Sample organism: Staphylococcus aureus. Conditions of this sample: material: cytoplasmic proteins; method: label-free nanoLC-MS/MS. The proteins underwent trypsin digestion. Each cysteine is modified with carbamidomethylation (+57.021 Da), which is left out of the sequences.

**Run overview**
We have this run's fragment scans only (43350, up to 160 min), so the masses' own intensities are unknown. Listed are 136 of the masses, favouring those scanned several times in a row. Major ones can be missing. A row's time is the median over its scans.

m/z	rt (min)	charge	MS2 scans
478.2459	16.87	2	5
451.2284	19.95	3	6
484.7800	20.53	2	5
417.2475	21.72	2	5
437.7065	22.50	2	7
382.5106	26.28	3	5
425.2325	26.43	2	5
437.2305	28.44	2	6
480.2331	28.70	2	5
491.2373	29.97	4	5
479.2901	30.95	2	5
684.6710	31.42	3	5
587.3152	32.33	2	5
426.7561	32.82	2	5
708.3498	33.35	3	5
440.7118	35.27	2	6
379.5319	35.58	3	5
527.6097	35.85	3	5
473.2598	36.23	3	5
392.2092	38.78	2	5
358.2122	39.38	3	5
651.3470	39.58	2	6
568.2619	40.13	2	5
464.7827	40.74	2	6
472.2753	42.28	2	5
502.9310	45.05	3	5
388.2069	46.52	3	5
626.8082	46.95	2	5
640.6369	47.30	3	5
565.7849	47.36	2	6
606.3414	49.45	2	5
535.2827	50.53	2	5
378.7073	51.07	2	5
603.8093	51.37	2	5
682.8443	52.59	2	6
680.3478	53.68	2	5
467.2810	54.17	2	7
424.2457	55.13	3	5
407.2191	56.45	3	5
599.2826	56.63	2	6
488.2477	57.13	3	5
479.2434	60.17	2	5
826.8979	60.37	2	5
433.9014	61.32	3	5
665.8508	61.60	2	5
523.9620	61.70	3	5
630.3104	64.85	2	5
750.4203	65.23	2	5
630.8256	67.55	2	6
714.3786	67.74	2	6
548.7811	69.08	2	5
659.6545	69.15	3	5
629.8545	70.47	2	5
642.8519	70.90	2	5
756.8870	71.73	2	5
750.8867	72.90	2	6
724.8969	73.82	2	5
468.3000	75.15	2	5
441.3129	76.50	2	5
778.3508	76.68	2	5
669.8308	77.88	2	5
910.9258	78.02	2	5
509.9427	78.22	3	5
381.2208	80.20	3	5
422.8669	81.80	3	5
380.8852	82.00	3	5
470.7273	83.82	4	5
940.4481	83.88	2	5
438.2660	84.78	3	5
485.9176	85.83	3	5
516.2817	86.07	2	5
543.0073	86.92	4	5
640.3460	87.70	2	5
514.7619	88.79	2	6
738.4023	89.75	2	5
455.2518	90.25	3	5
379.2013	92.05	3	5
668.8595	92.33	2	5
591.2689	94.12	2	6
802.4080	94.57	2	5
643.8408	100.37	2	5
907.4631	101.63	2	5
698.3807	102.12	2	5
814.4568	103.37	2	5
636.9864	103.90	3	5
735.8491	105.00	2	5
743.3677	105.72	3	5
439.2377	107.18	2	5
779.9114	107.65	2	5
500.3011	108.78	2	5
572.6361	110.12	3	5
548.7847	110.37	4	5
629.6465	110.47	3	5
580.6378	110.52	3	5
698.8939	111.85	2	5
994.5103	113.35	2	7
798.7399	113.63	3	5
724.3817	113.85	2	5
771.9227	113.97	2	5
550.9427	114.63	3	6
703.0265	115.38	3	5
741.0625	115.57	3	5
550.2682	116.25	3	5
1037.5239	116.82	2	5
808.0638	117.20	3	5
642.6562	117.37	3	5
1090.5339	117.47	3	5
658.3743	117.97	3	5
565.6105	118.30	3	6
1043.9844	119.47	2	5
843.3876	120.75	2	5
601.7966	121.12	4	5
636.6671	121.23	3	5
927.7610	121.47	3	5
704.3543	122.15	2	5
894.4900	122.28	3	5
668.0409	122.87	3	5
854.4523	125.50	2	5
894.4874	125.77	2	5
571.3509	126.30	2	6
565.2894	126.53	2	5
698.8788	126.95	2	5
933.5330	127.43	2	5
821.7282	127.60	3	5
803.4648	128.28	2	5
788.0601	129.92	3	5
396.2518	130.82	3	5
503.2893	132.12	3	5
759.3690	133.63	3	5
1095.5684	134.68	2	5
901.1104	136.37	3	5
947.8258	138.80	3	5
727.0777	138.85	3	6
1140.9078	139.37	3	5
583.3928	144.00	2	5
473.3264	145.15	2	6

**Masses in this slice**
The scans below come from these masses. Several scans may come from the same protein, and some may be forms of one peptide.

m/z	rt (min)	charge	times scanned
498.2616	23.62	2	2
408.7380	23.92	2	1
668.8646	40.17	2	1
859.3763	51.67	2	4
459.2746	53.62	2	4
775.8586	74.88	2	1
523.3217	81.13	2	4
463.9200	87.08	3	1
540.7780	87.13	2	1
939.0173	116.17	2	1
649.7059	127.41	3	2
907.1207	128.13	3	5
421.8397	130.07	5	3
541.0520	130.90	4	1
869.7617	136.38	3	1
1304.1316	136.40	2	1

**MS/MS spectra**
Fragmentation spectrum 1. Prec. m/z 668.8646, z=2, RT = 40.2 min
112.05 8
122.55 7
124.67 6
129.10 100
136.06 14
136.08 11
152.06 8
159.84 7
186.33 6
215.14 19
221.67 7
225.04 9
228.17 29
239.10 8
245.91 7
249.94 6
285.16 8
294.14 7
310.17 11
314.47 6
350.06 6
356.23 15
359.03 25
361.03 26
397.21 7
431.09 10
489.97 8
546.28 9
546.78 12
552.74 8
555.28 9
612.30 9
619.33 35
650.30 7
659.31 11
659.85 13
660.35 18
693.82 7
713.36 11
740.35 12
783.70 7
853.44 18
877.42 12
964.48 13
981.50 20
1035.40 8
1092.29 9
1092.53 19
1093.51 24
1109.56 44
Plausible peptides: {"VKQQLQQSSYK": "99%"}
From: Ferric uptake regulator homolog (SAV1498, A0A0H3JRP6)
Ions assigned: y1-H2O (129.10); imm(Y) (136.08); b2 (228.17); y2 (310.17); b3 (356.23); y3 (397.21); y9-H2O 2+ (546.28); y9-NH3 2+ (546.78); y9 2+ (555.28); y5 (612.30); y10 2+ (619.33); p-H2O 2+ (659.85); p-NH3 2+ (660.35); y6 (740.35); y7 (853.44); y8-NH3 (964.48); y8 (981.50); y9-NH3 (1092.53); y9 (1109.56)

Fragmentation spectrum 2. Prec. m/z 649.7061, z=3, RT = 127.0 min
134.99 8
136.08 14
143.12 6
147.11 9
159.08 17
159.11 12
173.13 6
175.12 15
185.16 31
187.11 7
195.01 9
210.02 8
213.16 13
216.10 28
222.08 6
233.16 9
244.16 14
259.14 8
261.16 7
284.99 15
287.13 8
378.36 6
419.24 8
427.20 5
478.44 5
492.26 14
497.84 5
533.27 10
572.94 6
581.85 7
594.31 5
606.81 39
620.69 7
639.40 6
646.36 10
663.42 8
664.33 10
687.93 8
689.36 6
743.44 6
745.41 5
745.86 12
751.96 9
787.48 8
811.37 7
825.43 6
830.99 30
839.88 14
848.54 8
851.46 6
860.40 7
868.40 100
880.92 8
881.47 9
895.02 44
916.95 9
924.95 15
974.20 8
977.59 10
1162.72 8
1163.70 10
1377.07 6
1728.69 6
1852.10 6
Plausible peptides: {"SAGASAQVLGKEGKYVLIR": "99%"}
From: Large ribosomal subunit protein uL2 (rplB, P60431)
Ions assigned: imm(Y) (136.08); b2 (159.08); y1 (175.12); b3 (216.10); a4 (259.14); b4 (287.13); b6-H2O (427.20); y10 2+ (581.85); y18 3+ (620.69); y5 (663.42); y12 2+ (687.93); y13-NH3 2+ (743.44); y13 2+ (751.96); y14 2+ (787.48); y15 2+ (830.99); y7 (848.54); y17 2+ (895.02); y8 (977.59)

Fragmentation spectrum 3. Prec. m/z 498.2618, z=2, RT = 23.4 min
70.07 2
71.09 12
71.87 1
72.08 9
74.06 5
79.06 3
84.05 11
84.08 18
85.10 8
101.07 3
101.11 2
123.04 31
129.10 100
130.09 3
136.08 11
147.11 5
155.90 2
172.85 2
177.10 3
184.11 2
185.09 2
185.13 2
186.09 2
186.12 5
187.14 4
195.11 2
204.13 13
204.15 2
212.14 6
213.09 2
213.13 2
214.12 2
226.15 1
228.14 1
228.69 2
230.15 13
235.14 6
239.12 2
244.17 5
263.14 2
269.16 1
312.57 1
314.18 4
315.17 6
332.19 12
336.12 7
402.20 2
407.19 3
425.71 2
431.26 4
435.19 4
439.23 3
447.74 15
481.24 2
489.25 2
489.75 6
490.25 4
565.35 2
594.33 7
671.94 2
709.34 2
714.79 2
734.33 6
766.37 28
Plausible peptides: {"TKGDYVQGK": "99%"}
From: Phosphatidylethanolamine-binding protein (ACR79_04655, A0AB73FNZ9)
Ions assigned: imm(V) (72.08); a1 (74.06); imm(Q-NH3) (84.05); imm(K-NH3) (84.08); imm(Q) (101.07); imm(K) (101.11); y1-H2O (129.10); y1-NH3 (130.09); imm(Y) (136.08); y1 (147.11); y2-H2O (186.12); y2 (204.13); b2-H2O (212.14); b2-NH3 (213.13); b2 (230.15); b3-H2O (269.16); y3-H2O (314.18); y3-NH3 (315.17); y3 (332.19); int(GDY) (336.12); b4 (402.20); y4 (431.26); int(GDYV) (435.19); y8-NH3 2+ (439.23); y8 2+ (447.74); p-H2O 2+ (489.25); y5 (594.33); y7 (766.37)

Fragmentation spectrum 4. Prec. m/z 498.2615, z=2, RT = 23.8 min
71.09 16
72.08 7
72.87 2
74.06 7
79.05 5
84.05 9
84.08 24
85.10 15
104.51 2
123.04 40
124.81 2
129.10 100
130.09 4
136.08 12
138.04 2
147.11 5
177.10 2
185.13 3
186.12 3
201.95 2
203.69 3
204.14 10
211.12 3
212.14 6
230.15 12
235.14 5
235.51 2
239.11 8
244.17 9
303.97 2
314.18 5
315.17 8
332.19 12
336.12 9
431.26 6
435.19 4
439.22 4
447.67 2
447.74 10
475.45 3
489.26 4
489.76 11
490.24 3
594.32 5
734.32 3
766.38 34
Same precursor as scan 3 and at about the same time. Recurring here: that scan's b2, y1, y2, y3, y4, y5, y7 and y8 2+.
Plausible peptides: {"TKGDYVQGK": "99%"}
From: Phosphatidylethanolamine-binding protein (ACR79_04655, A0AB73FNZ9)
Ions assigned: imm(V) (72.08); a1 (74.06); imm(Q-NH3) (84.05); imm(K-NH3) (84.08); y1-H2O (129.10); y1-NH3 (130.09); imm(Y) (136.08); y1 (147.11); y2-H2O (186.12); y2 (204.14); b2-H2O (212.14); b2 (230.15); y3-H2O (314.18); y3-NH3 (315.17); y3 (332.19); int(GDY) (336.12); y4 (431.26); int(GDYV) (435.19); y8-NH3 2+ (439.22); y8 2+ (447.74); p-H2O 2+ (489.26); y5 (594.32); y7 (766.38)

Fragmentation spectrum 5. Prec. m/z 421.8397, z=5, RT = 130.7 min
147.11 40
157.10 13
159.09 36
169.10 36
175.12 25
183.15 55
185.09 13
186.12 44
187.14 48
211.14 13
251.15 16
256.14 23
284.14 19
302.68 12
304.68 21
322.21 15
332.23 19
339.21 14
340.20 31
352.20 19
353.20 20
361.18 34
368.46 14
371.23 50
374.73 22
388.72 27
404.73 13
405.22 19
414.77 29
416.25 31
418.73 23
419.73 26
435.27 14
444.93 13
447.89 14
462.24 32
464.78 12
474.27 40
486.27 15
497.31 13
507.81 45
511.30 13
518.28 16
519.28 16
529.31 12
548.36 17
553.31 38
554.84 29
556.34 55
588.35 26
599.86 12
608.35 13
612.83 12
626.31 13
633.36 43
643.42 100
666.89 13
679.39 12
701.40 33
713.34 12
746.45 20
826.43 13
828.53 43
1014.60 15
Plausible peptides: {"APIGRPSPMSPWGKPTLGKK": "99%"}
From: Large ribosomal subunit protein uL2 (rplB, P60431)
Ions assigned: y1 (147.11); imm(W) (159.09); b2 (169.10); y6 2+ (322.21); y3 (332.23); b7 2+ (340.20); y10 3+ (371.23); b8 2+ (388.72); y8 2+ (414.77); int(PTLGK) (497.31); y9 2+ (507.81); y10 2+ (556.34); y11 2+ (599.86); int(PIGRPS) (608.35); y6 (643.42); b7 (679.39); y8 (828.53); y9 (1014.60)

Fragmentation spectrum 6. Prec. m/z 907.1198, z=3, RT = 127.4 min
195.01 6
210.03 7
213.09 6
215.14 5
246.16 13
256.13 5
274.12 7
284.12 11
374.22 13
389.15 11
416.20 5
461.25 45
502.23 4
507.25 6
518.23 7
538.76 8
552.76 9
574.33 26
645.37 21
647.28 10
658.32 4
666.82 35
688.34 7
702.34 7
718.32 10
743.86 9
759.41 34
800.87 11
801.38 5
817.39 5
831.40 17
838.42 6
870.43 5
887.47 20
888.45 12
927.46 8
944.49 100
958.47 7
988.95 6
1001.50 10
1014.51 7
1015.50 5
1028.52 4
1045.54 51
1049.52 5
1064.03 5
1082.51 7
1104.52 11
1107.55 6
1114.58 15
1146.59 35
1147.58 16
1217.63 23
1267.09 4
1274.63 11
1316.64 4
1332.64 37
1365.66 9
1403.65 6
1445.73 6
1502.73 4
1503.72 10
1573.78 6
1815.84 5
Plausible peptides: {"AVPDAPHEALLCLDATTGQNALSQAR": "99%"}
From: Signal recognition particle receptor FtsY (ftsY, A0ABD6JHV9)
Ions assigned: int(PD) (213.09); y2 (246.16); int(LC) (274.12); int(PDA) (284.12); y3 (374.22); int(CLD) (389.15); y4 (461.25); int(PDAPH) (518.23); y5 (574.33); y6 (645.37); int(PDAPHE) (647.28); y13-NH3 2+ (658.32); y13 2+ (666.82); b7 (688.34); y7 (759.41); b8 (817.39); y8-NH3 (870.43); y8 (887.47); b17 2+ (888.45); y9-NH3 (927.46); y9 (944.49); b10 (1001.50); y10-NH3 (1028.52); y10 (1045.54); b11 (1114.58); y11 (1146.59); y12 (1217.63); b12 (1274.63); y13 (1332.64); y14 (1445.73); b14 (1502.73); b15 (1573.78)

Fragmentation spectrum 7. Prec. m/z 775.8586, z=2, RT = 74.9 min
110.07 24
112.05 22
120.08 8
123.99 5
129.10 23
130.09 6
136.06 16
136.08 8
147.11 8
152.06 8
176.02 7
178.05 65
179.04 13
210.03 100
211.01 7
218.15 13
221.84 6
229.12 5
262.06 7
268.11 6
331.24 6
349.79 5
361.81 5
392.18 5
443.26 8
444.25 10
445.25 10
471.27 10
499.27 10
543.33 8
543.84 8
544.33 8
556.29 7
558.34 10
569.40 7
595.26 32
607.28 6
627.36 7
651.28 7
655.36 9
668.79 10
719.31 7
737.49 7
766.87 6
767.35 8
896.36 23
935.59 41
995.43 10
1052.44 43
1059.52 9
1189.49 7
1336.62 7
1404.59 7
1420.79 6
Plausible peptides: {"LTFHGVCETCQAK": "99%"}
From: Ferric uptake regulator homolog (SAV1498, A0A0H3JRP6)
Ions assigned: imm(H) (110.07); imm(F) (120.08); y1-H2O (129.10); y1-NH3 (130.09); y1 (147.11); y2 (218.15); a4 (471.27); b4 (499.27); b5 (556.29); y10 2+ (595.26); y5 (607.28); a6 (627.36); b6 (655.36); y11 2+ (668.79); y12 2+ (719.31); p-NH3 2+ (767.35); y7 (896.36); y8 (995.43); y9 (1052.44); y10 (1189.49); b12 (1404.59)

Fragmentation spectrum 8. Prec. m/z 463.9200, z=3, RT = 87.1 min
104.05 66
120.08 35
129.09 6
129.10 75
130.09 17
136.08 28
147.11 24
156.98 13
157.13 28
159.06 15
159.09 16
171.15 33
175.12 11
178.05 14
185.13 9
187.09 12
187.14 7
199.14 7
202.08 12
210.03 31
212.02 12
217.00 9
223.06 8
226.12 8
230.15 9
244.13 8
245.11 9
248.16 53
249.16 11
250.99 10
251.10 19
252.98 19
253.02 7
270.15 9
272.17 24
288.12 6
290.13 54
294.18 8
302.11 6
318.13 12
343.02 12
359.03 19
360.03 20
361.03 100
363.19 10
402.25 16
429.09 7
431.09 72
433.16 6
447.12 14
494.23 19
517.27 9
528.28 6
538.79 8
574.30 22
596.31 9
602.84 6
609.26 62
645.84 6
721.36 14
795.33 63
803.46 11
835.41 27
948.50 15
Plausible peptides: {"VVDKINFGDGVAR": "99%"}
From: Ferric uptake regulator homolog (SAV1498, A0A0H3JRP6)
Ions assigned: imm(F) (120.08); a2 (171.15); y1 (175.12); b2 (199.14); y4 (402.25); y5 (517.27); y10 2+ (538.79); y6 (574.30); y11 2+ (596.31); y12 2+ (645.84); y7 (721.36); y8 (835.41); y9 (948.50)

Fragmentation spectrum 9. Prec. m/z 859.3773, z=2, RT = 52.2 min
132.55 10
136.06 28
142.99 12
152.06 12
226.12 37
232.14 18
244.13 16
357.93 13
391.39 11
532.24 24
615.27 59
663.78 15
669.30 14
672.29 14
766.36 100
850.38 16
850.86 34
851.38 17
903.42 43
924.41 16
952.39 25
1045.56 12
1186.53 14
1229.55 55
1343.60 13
Plausible peptides: {"GSVMNPNDHPHGGGEGR": "99%"}
From: Large ribosomal subunit protein uL2 (rplB, P60431)
Ions assigned: b3-H2O (226.12); y2 (232.14); b3 (244.13); y6 (532.24); y12 2+ (615.27); y13-NH3 2+ (663.78); y7 (669.30); y13 2+ (672.29); y8 (766.36); p-H2O 2+ (850.38); p-NH3 2+ (850.86); y9 (903.42); a9 (924.41); b9 (952.39); b11 (1186.53); y12 (1229.55); y13 (1343.60)

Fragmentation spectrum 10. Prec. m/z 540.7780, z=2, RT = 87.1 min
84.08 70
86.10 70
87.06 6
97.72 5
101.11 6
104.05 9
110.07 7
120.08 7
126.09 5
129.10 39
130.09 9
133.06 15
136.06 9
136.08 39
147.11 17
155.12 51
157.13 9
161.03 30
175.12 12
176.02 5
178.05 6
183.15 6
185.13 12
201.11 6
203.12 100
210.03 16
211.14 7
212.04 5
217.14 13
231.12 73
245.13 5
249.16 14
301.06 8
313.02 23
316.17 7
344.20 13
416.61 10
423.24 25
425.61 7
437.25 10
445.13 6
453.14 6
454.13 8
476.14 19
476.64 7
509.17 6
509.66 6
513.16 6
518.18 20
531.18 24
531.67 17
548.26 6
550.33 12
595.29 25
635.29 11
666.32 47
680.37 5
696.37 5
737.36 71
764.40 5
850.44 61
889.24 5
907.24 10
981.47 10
Plausible peptides: {"VMLAAGDTFR": "99%"}
From: Signal recognition particle receptor FtsY (ftsY, A0ABD6JHV9)
Ions assigned: imm(L/I) (86.10); imm(M) (104.05); imm(F) (120.08); int(LA-CO) (157.13); y1 (175.12); int(LA) (185.13); a2 (203.12); int(ML-CO) (217.14); b2 (231.12); int(ML) (245.13); int(MLA) (316.17); b3 (344.20); y3 (423.24); y5 (595.29); y6 (666.32); y7 (737.36); y8 (850.44)

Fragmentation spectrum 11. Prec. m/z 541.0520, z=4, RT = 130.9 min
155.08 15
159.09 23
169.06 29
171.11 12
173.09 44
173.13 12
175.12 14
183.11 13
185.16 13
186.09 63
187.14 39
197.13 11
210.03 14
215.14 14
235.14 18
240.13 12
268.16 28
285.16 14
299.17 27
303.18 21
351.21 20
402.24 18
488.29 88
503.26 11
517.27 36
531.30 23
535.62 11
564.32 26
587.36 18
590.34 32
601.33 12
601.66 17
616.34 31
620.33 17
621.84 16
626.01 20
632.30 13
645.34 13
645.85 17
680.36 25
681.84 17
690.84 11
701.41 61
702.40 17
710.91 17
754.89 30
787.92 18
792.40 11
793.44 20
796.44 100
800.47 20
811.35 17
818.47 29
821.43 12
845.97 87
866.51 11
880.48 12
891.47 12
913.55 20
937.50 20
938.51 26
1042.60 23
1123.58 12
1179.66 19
Plausible peptides: {"ATIGQVGNLQHELVNVGKAGR": "99%"}
From: Large ribosomal subunit protein uL2 (rplB, P60431)
Ions assigned: b2-H2O (155.08); int(IG) (171.11); b2 (173.09); y1 (175.12); int(GQ) (186.09); int(TI-CO) (187.14); int(TI-H2O) (197.13); int(TI) (215.14); b3-H2O (268.16); int(GQV) (285.16); int(IGQ) (299.17); y3 (303.18); y7 2+ (351.21); y5 (488.29); y15 3+ (531.30); y16 3+ (564.32); y6 (587.36); y11 2+ (590.34); b18 3+ (620.33); y18 3+ (626.01); y12-NH3 2+ (645.85); y7 (701.41); y13-NH3 2+ (702.40); y13 2+ (710.91); b15 2+ (787.92); y15 2+ (796.44); y8 (800.47); y16 2+ (845.97); y9 (913.55); y18 2+ (938.51); y10 (1042.60); y11 (1179.66)

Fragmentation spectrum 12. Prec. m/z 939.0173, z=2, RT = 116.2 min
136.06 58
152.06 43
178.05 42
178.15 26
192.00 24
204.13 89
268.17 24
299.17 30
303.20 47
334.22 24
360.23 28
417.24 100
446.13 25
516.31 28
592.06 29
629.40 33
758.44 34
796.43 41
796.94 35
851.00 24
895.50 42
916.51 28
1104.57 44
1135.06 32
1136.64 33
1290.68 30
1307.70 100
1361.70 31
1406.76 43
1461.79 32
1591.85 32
Compared with scan 11, the neutral mass is about 284.16 Da lighter. Moved by the same mass: scan 11's y5 to 204.13 (y2 here), y6 to 303.20 (y3 here), y7 to 417.24 (y4 here), y8 to 516.31 (y5 here), y9 to 629.40 (y6 here).
Plausible peptides: {"ATIGQVGNLQHELVNVGK": "99%"}
From: Large ribosomal subunit protein uL2 (rplB, P60431)
Ions assigned: y2 (204.13); b3-H2O (268.17); int(IGQ) (299.17); y3 (303.20); y4 (417.24); y5 (516.31); y6 (629.40); y7 (758.44); y15 2+ (796.43); y8 (895.50); y10 (1136.64); y12-NH3 (1290.68); y12 (1307.70); b13 (1361.70); y13 (1406.76); y15 (1591.85)

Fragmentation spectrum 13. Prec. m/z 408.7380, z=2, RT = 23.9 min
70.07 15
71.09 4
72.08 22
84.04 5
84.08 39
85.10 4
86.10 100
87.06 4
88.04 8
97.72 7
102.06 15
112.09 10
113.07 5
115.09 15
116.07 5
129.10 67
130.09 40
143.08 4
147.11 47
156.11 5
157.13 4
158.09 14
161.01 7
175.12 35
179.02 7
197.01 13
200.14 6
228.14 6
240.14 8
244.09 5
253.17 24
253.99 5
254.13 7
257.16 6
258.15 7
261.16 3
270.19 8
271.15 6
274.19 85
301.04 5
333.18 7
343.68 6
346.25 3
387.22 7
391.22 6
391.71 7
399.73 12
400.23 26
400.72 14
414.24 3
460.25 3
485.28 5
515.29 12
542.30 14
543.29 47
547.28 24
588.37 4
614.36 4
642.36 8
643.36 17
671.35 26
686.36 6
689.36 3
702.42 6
Plausible peptides: {"LRSGEVR": "99%"}
From: Large ribosomal subunit protein uL2 (rplB, P60431)
Ions assigned: imm(V) (72.08); imm(E-H2O) (84.04); imm(L/I) (86.10); imm(E) (102.06); imm(R-NH3) (112.09); y1-NH3 (158.09); y1 (175.12); b2-NH3 (253.17); y2-NH3 (257.16); b2 (270.19); y2 (274.19); y6-NH3 2+ (343.68); p-H2O 2+ (399.73); p-NH3 2+ (400.23); b4 (414.24); y4 (460.25); a5 (515.29); b5 (543.29); y5 (547.28); a6 (614.36); b6 (642.36); y6-NH3 (686.36)

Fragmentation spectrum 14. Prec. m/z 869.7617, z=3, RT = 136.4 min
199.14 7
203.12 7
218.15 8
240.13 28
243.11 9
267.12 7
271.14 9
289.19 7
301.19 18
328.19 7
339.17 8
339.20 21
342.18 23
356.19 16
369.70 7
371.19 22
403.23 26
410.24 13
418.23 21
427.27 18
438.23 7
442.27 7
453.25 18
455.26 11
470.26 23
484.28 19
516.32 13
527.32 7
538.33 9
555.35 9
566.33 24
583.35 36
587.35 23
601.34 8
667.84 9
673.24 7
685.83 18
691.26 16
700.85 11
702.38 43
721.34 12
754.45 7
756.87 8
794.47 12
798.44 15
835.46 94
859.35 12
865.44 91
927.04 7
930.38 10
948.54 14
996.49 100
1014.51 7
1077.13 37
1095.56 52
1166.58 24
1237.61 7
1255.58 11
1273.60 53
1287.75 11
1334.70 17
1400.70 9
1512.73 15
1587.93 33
Plausible peptides: {"VGVDVISQSEGSDPAAVMYDAINAAK": "99%"}
From: Signal recognition particle receptor FtsY (ftsY, A0ABD6JHV9)
Ions assigned: y2 (218.15); int(PAA) (240.13); y3 (289.19); int(PAAV) (339.20); b4 (371.19); y4 (403.23); a5 (442.27); b5 (470.26); y5 (516.32); a6 (555.35); b6 (583.35); y6 (587.35); y13 2+ (667.84); y7 (702.38); b8 (798.44); y8 (865.44); y9 (996.49); b10 (1014.51); y10 (1095.56); y11 (1166.58); b13-H2O (1255.58); b13 (1273.60); b16 (1512.73)
Likely co-fragmented peptide: VGNALPLQNIPVGTVVHNIELKPGK (3+), giving b3 (271.14); y3 (301.19); b4 (342.18); b5 (455.26); y15 (1587.93)

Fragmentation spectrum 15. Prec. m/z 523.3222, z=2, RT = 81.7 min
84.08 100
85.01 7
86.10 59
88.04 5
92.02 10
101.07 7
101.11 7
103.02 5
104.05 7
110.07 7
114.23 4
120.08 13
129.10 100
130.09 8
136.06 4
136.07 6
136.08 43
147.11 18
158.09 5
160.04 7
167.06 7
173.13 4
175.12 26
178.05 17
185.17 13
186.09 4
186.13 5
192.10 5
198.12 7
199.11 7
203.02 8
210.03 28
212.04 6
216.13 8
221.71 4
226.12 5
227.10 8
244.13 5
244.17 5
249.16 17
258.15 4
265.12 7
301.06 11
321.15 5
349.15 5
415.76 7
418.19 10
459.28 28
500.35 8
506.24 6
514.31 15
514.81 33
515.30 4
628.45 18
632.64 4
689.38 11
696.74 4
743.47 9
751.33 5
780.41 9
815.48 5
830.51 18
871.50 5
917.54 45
Plausible peptides: {"KSSDKLIVR": "99%"}
From: Large ribosomal subunit protein uL2 (rplB, P60431)
Ions assigned: imm(K-NH3) (84.08); imm(L/I) (86.10); imm(D) (88.04); a1 (101.11); y1-NH3 (158.09); y1 (175.12); b2-H2O (198.12); b2-NH3 (199.11); b2 (216.13); y7 2+ (415.76); b4 (418.19); y8 2+ (459.28); y4 (500.35); p-H2O 2+ (514.31); p-NH3 2+ (514.81); y5 (628.45); y6 (743.47); y7 (830.51); y8 (917.54)

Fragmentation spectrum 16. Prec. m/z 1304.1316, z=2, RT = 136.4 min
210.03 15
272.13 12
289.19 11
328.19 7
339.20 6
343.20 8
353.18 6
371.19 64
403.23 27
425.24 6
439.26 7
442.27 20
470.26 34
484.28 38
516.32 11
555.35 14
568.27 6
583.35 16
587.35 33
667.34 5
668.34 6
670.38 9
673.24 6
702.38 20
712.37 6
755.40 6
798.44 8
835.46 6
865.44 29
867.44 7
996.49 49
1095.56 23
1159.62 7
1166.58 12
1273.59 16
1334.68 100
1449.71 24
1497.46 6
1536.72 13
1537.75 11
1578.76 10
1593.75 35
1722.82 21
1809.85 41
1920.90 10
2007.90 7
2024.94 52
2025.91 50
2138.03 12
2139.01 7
Same neutral mass as scan 14, at another charge and at about the same time. Recurring here: scan 14's y4, y5, y6, y7, y8, y9, y10 and y11.
Plausible peptides: {"VGVDVISQSEGSDPAAVMYDAINAAK": "99%"}
From: Signal recognition particle receptor FtsY (ftsY, A0ABD6JHV9)
Ions assigned: int(GVD) (272.13); y3 (289.19); int(DVI) (328.19); int(PAAV) (339.20); a4 (343.20); b4-H2O (353.18); b4 (371.19); y4 (403.23); a5 (442.27); b5 (470.26); y5 (516.32); a6 (555.35); b6 (583.35); y6 (587.35); b7 (670.38); y7 (702.38); b8 (798.44); y8 (865.44); y9 (996.49); y10 (1095.56); y11 (1166.58); b13 (1273.59); y13 (1334.68); y14 (1449.71); y15 (1536.72); y16 (1593.75); y17 (1722.82); y18 (1809.85); y20-NH3 (2007.90); y20 (2024.94); y21 (2138.03)

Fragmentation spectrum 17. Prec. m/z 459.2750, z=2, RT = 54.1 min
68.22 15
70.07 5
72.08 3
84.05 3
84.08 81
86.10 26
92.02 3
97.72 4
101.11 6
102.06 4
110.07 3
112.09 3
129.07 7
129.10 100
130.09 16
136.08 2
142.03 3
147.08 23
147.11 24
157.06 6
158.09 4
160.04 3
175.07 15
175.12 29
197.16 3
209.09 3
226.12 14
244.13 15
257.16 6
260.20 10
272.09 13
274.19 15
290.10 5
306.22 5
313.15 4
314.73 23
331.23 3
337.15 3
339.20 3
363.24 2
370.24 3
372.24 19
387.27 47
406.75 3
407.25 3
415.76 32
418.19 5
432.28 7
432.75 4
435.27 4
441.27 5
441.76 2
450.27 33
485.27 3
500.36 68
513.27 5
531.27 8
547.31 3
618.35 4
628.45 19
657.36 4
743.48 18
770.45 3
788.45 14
Relative to scan 15, this peptide measures about 128.09 Da lighter. Recurring here: that scan's y1, y4, y5, y6 and y7 2+. Shifted by that mass: that scan's b4 to 290.10 (b3 here).
Plausible peptides: {"SSDKLIVR": "99%"}
From: Large ribosomal subunit protein uL2 (rplB, P60431)
Ions assigned: imm(V) (72.08); imm(K-NH3) (84.08); imm(L/I) (86.10); imm(K) (101.11); imm(R-NH3) (112.09); a2 (147.08); b2-H2O (157.06); y1-NH3 (158.09); b2 (175.07); y1 (175.12); int(DK) (244.13); y2-NH3 (257.16); b3-H2O (272.09); y2 (274.19); b3 (290.10); y5-NH3 2+ (306.22); y5 2+ (314.73); y6-H2O 2+ (363.24); y3-NH3 (370.24); y6 2+ (372.24); y3 (387.27); y7-H2O 2+ (406.75); y7-NH3 2+ (407.25); y7 2+ (415.76); b4 (418.19); p-H2O 2+ (450.27); y4 (500.36); b5-H2O (513.27); b5 (531.27); y5 (628.45); y6 (743.48)
Likely co-fragmented peptide: KGLADTALK (2+), giving y1 (147.11); y2 (260.20); y3 (331.23); y4 (432.28); b5 (485.27); y5 (547.31); y6 (618.35); b7 (657.36); y8 (788.45)

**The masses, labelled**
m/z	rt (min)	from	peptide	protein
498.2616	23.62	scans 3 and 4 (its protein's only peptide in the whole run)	TKGDYVQGK	Phosphatidylethanolamine-binding protein (A0AB73FNZ9) (rests on one peptide)
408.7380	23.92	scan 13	LRSGEVR	rplB
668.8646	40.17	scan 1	VKQQLQQSSYK	Ferric uptake regulator homolog (A0A0H3JRP6)
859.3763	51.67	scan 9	GSVMNPNDHPHGGGEGR	rplB
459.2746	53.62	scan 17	SSDKLIVR	rplB
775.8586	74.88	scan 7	LTFHGVCETCQAK	Ferric uptake regulator homolog (A0A0H3JRP6)
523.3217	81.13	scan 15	KSSDKLIVR	rplB
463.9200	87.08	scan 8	VVDKINFGDGVAR	Ferric uptake regulator homolog (A0A0H3JRP6)
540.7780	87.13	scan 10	VMLAAGDTFR	ftsY
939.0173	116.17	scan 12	ATIGQVGNLQHELVNVGK	rplB
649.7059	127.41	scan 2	SAGASAQVLGKEGKYVLIR	rplB
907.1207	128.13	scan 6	AVPDAPHEALLCLDATTGQNALSQAR	ftsY
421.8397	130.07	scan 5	APIGRPSPMSPWGKPTLGKK	rplB
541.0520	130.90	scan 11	ATIGQVGNLQHELVNVGKAGR	rplB
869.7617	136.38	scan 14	VGVDVISQSEGSDPAAVMYDAINAAK	ftsY
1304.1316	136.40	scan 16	VGVDVISQSEGSDPAAVMYDAINAAK	ftsY

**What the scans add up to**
- Scans 1, 7 and 8: 3 peptides of Ferric uptake regulator homolog (SAV1498, A0A0H3JRP6). These scans cover residues 8-18, 71-83 and 134-146 of its 149 residues.
- Scans 2, 5, 9, 11, 12, 13, 15 and 17: 8 peptides of Large ribosomal subunit protein uL2 (rplB, P60431). These scans cover residues 157-182, 190-210, 222-258 and 264-272 of its 277 residues.
- Scans 6, 10, 14 and 16: 3 peptides of Signal recognition particle receptor FtsY (ftsY, A0ABD6JHV9). These scans cover residues 217-226, 240-265 and 300-325 of its 416 residues.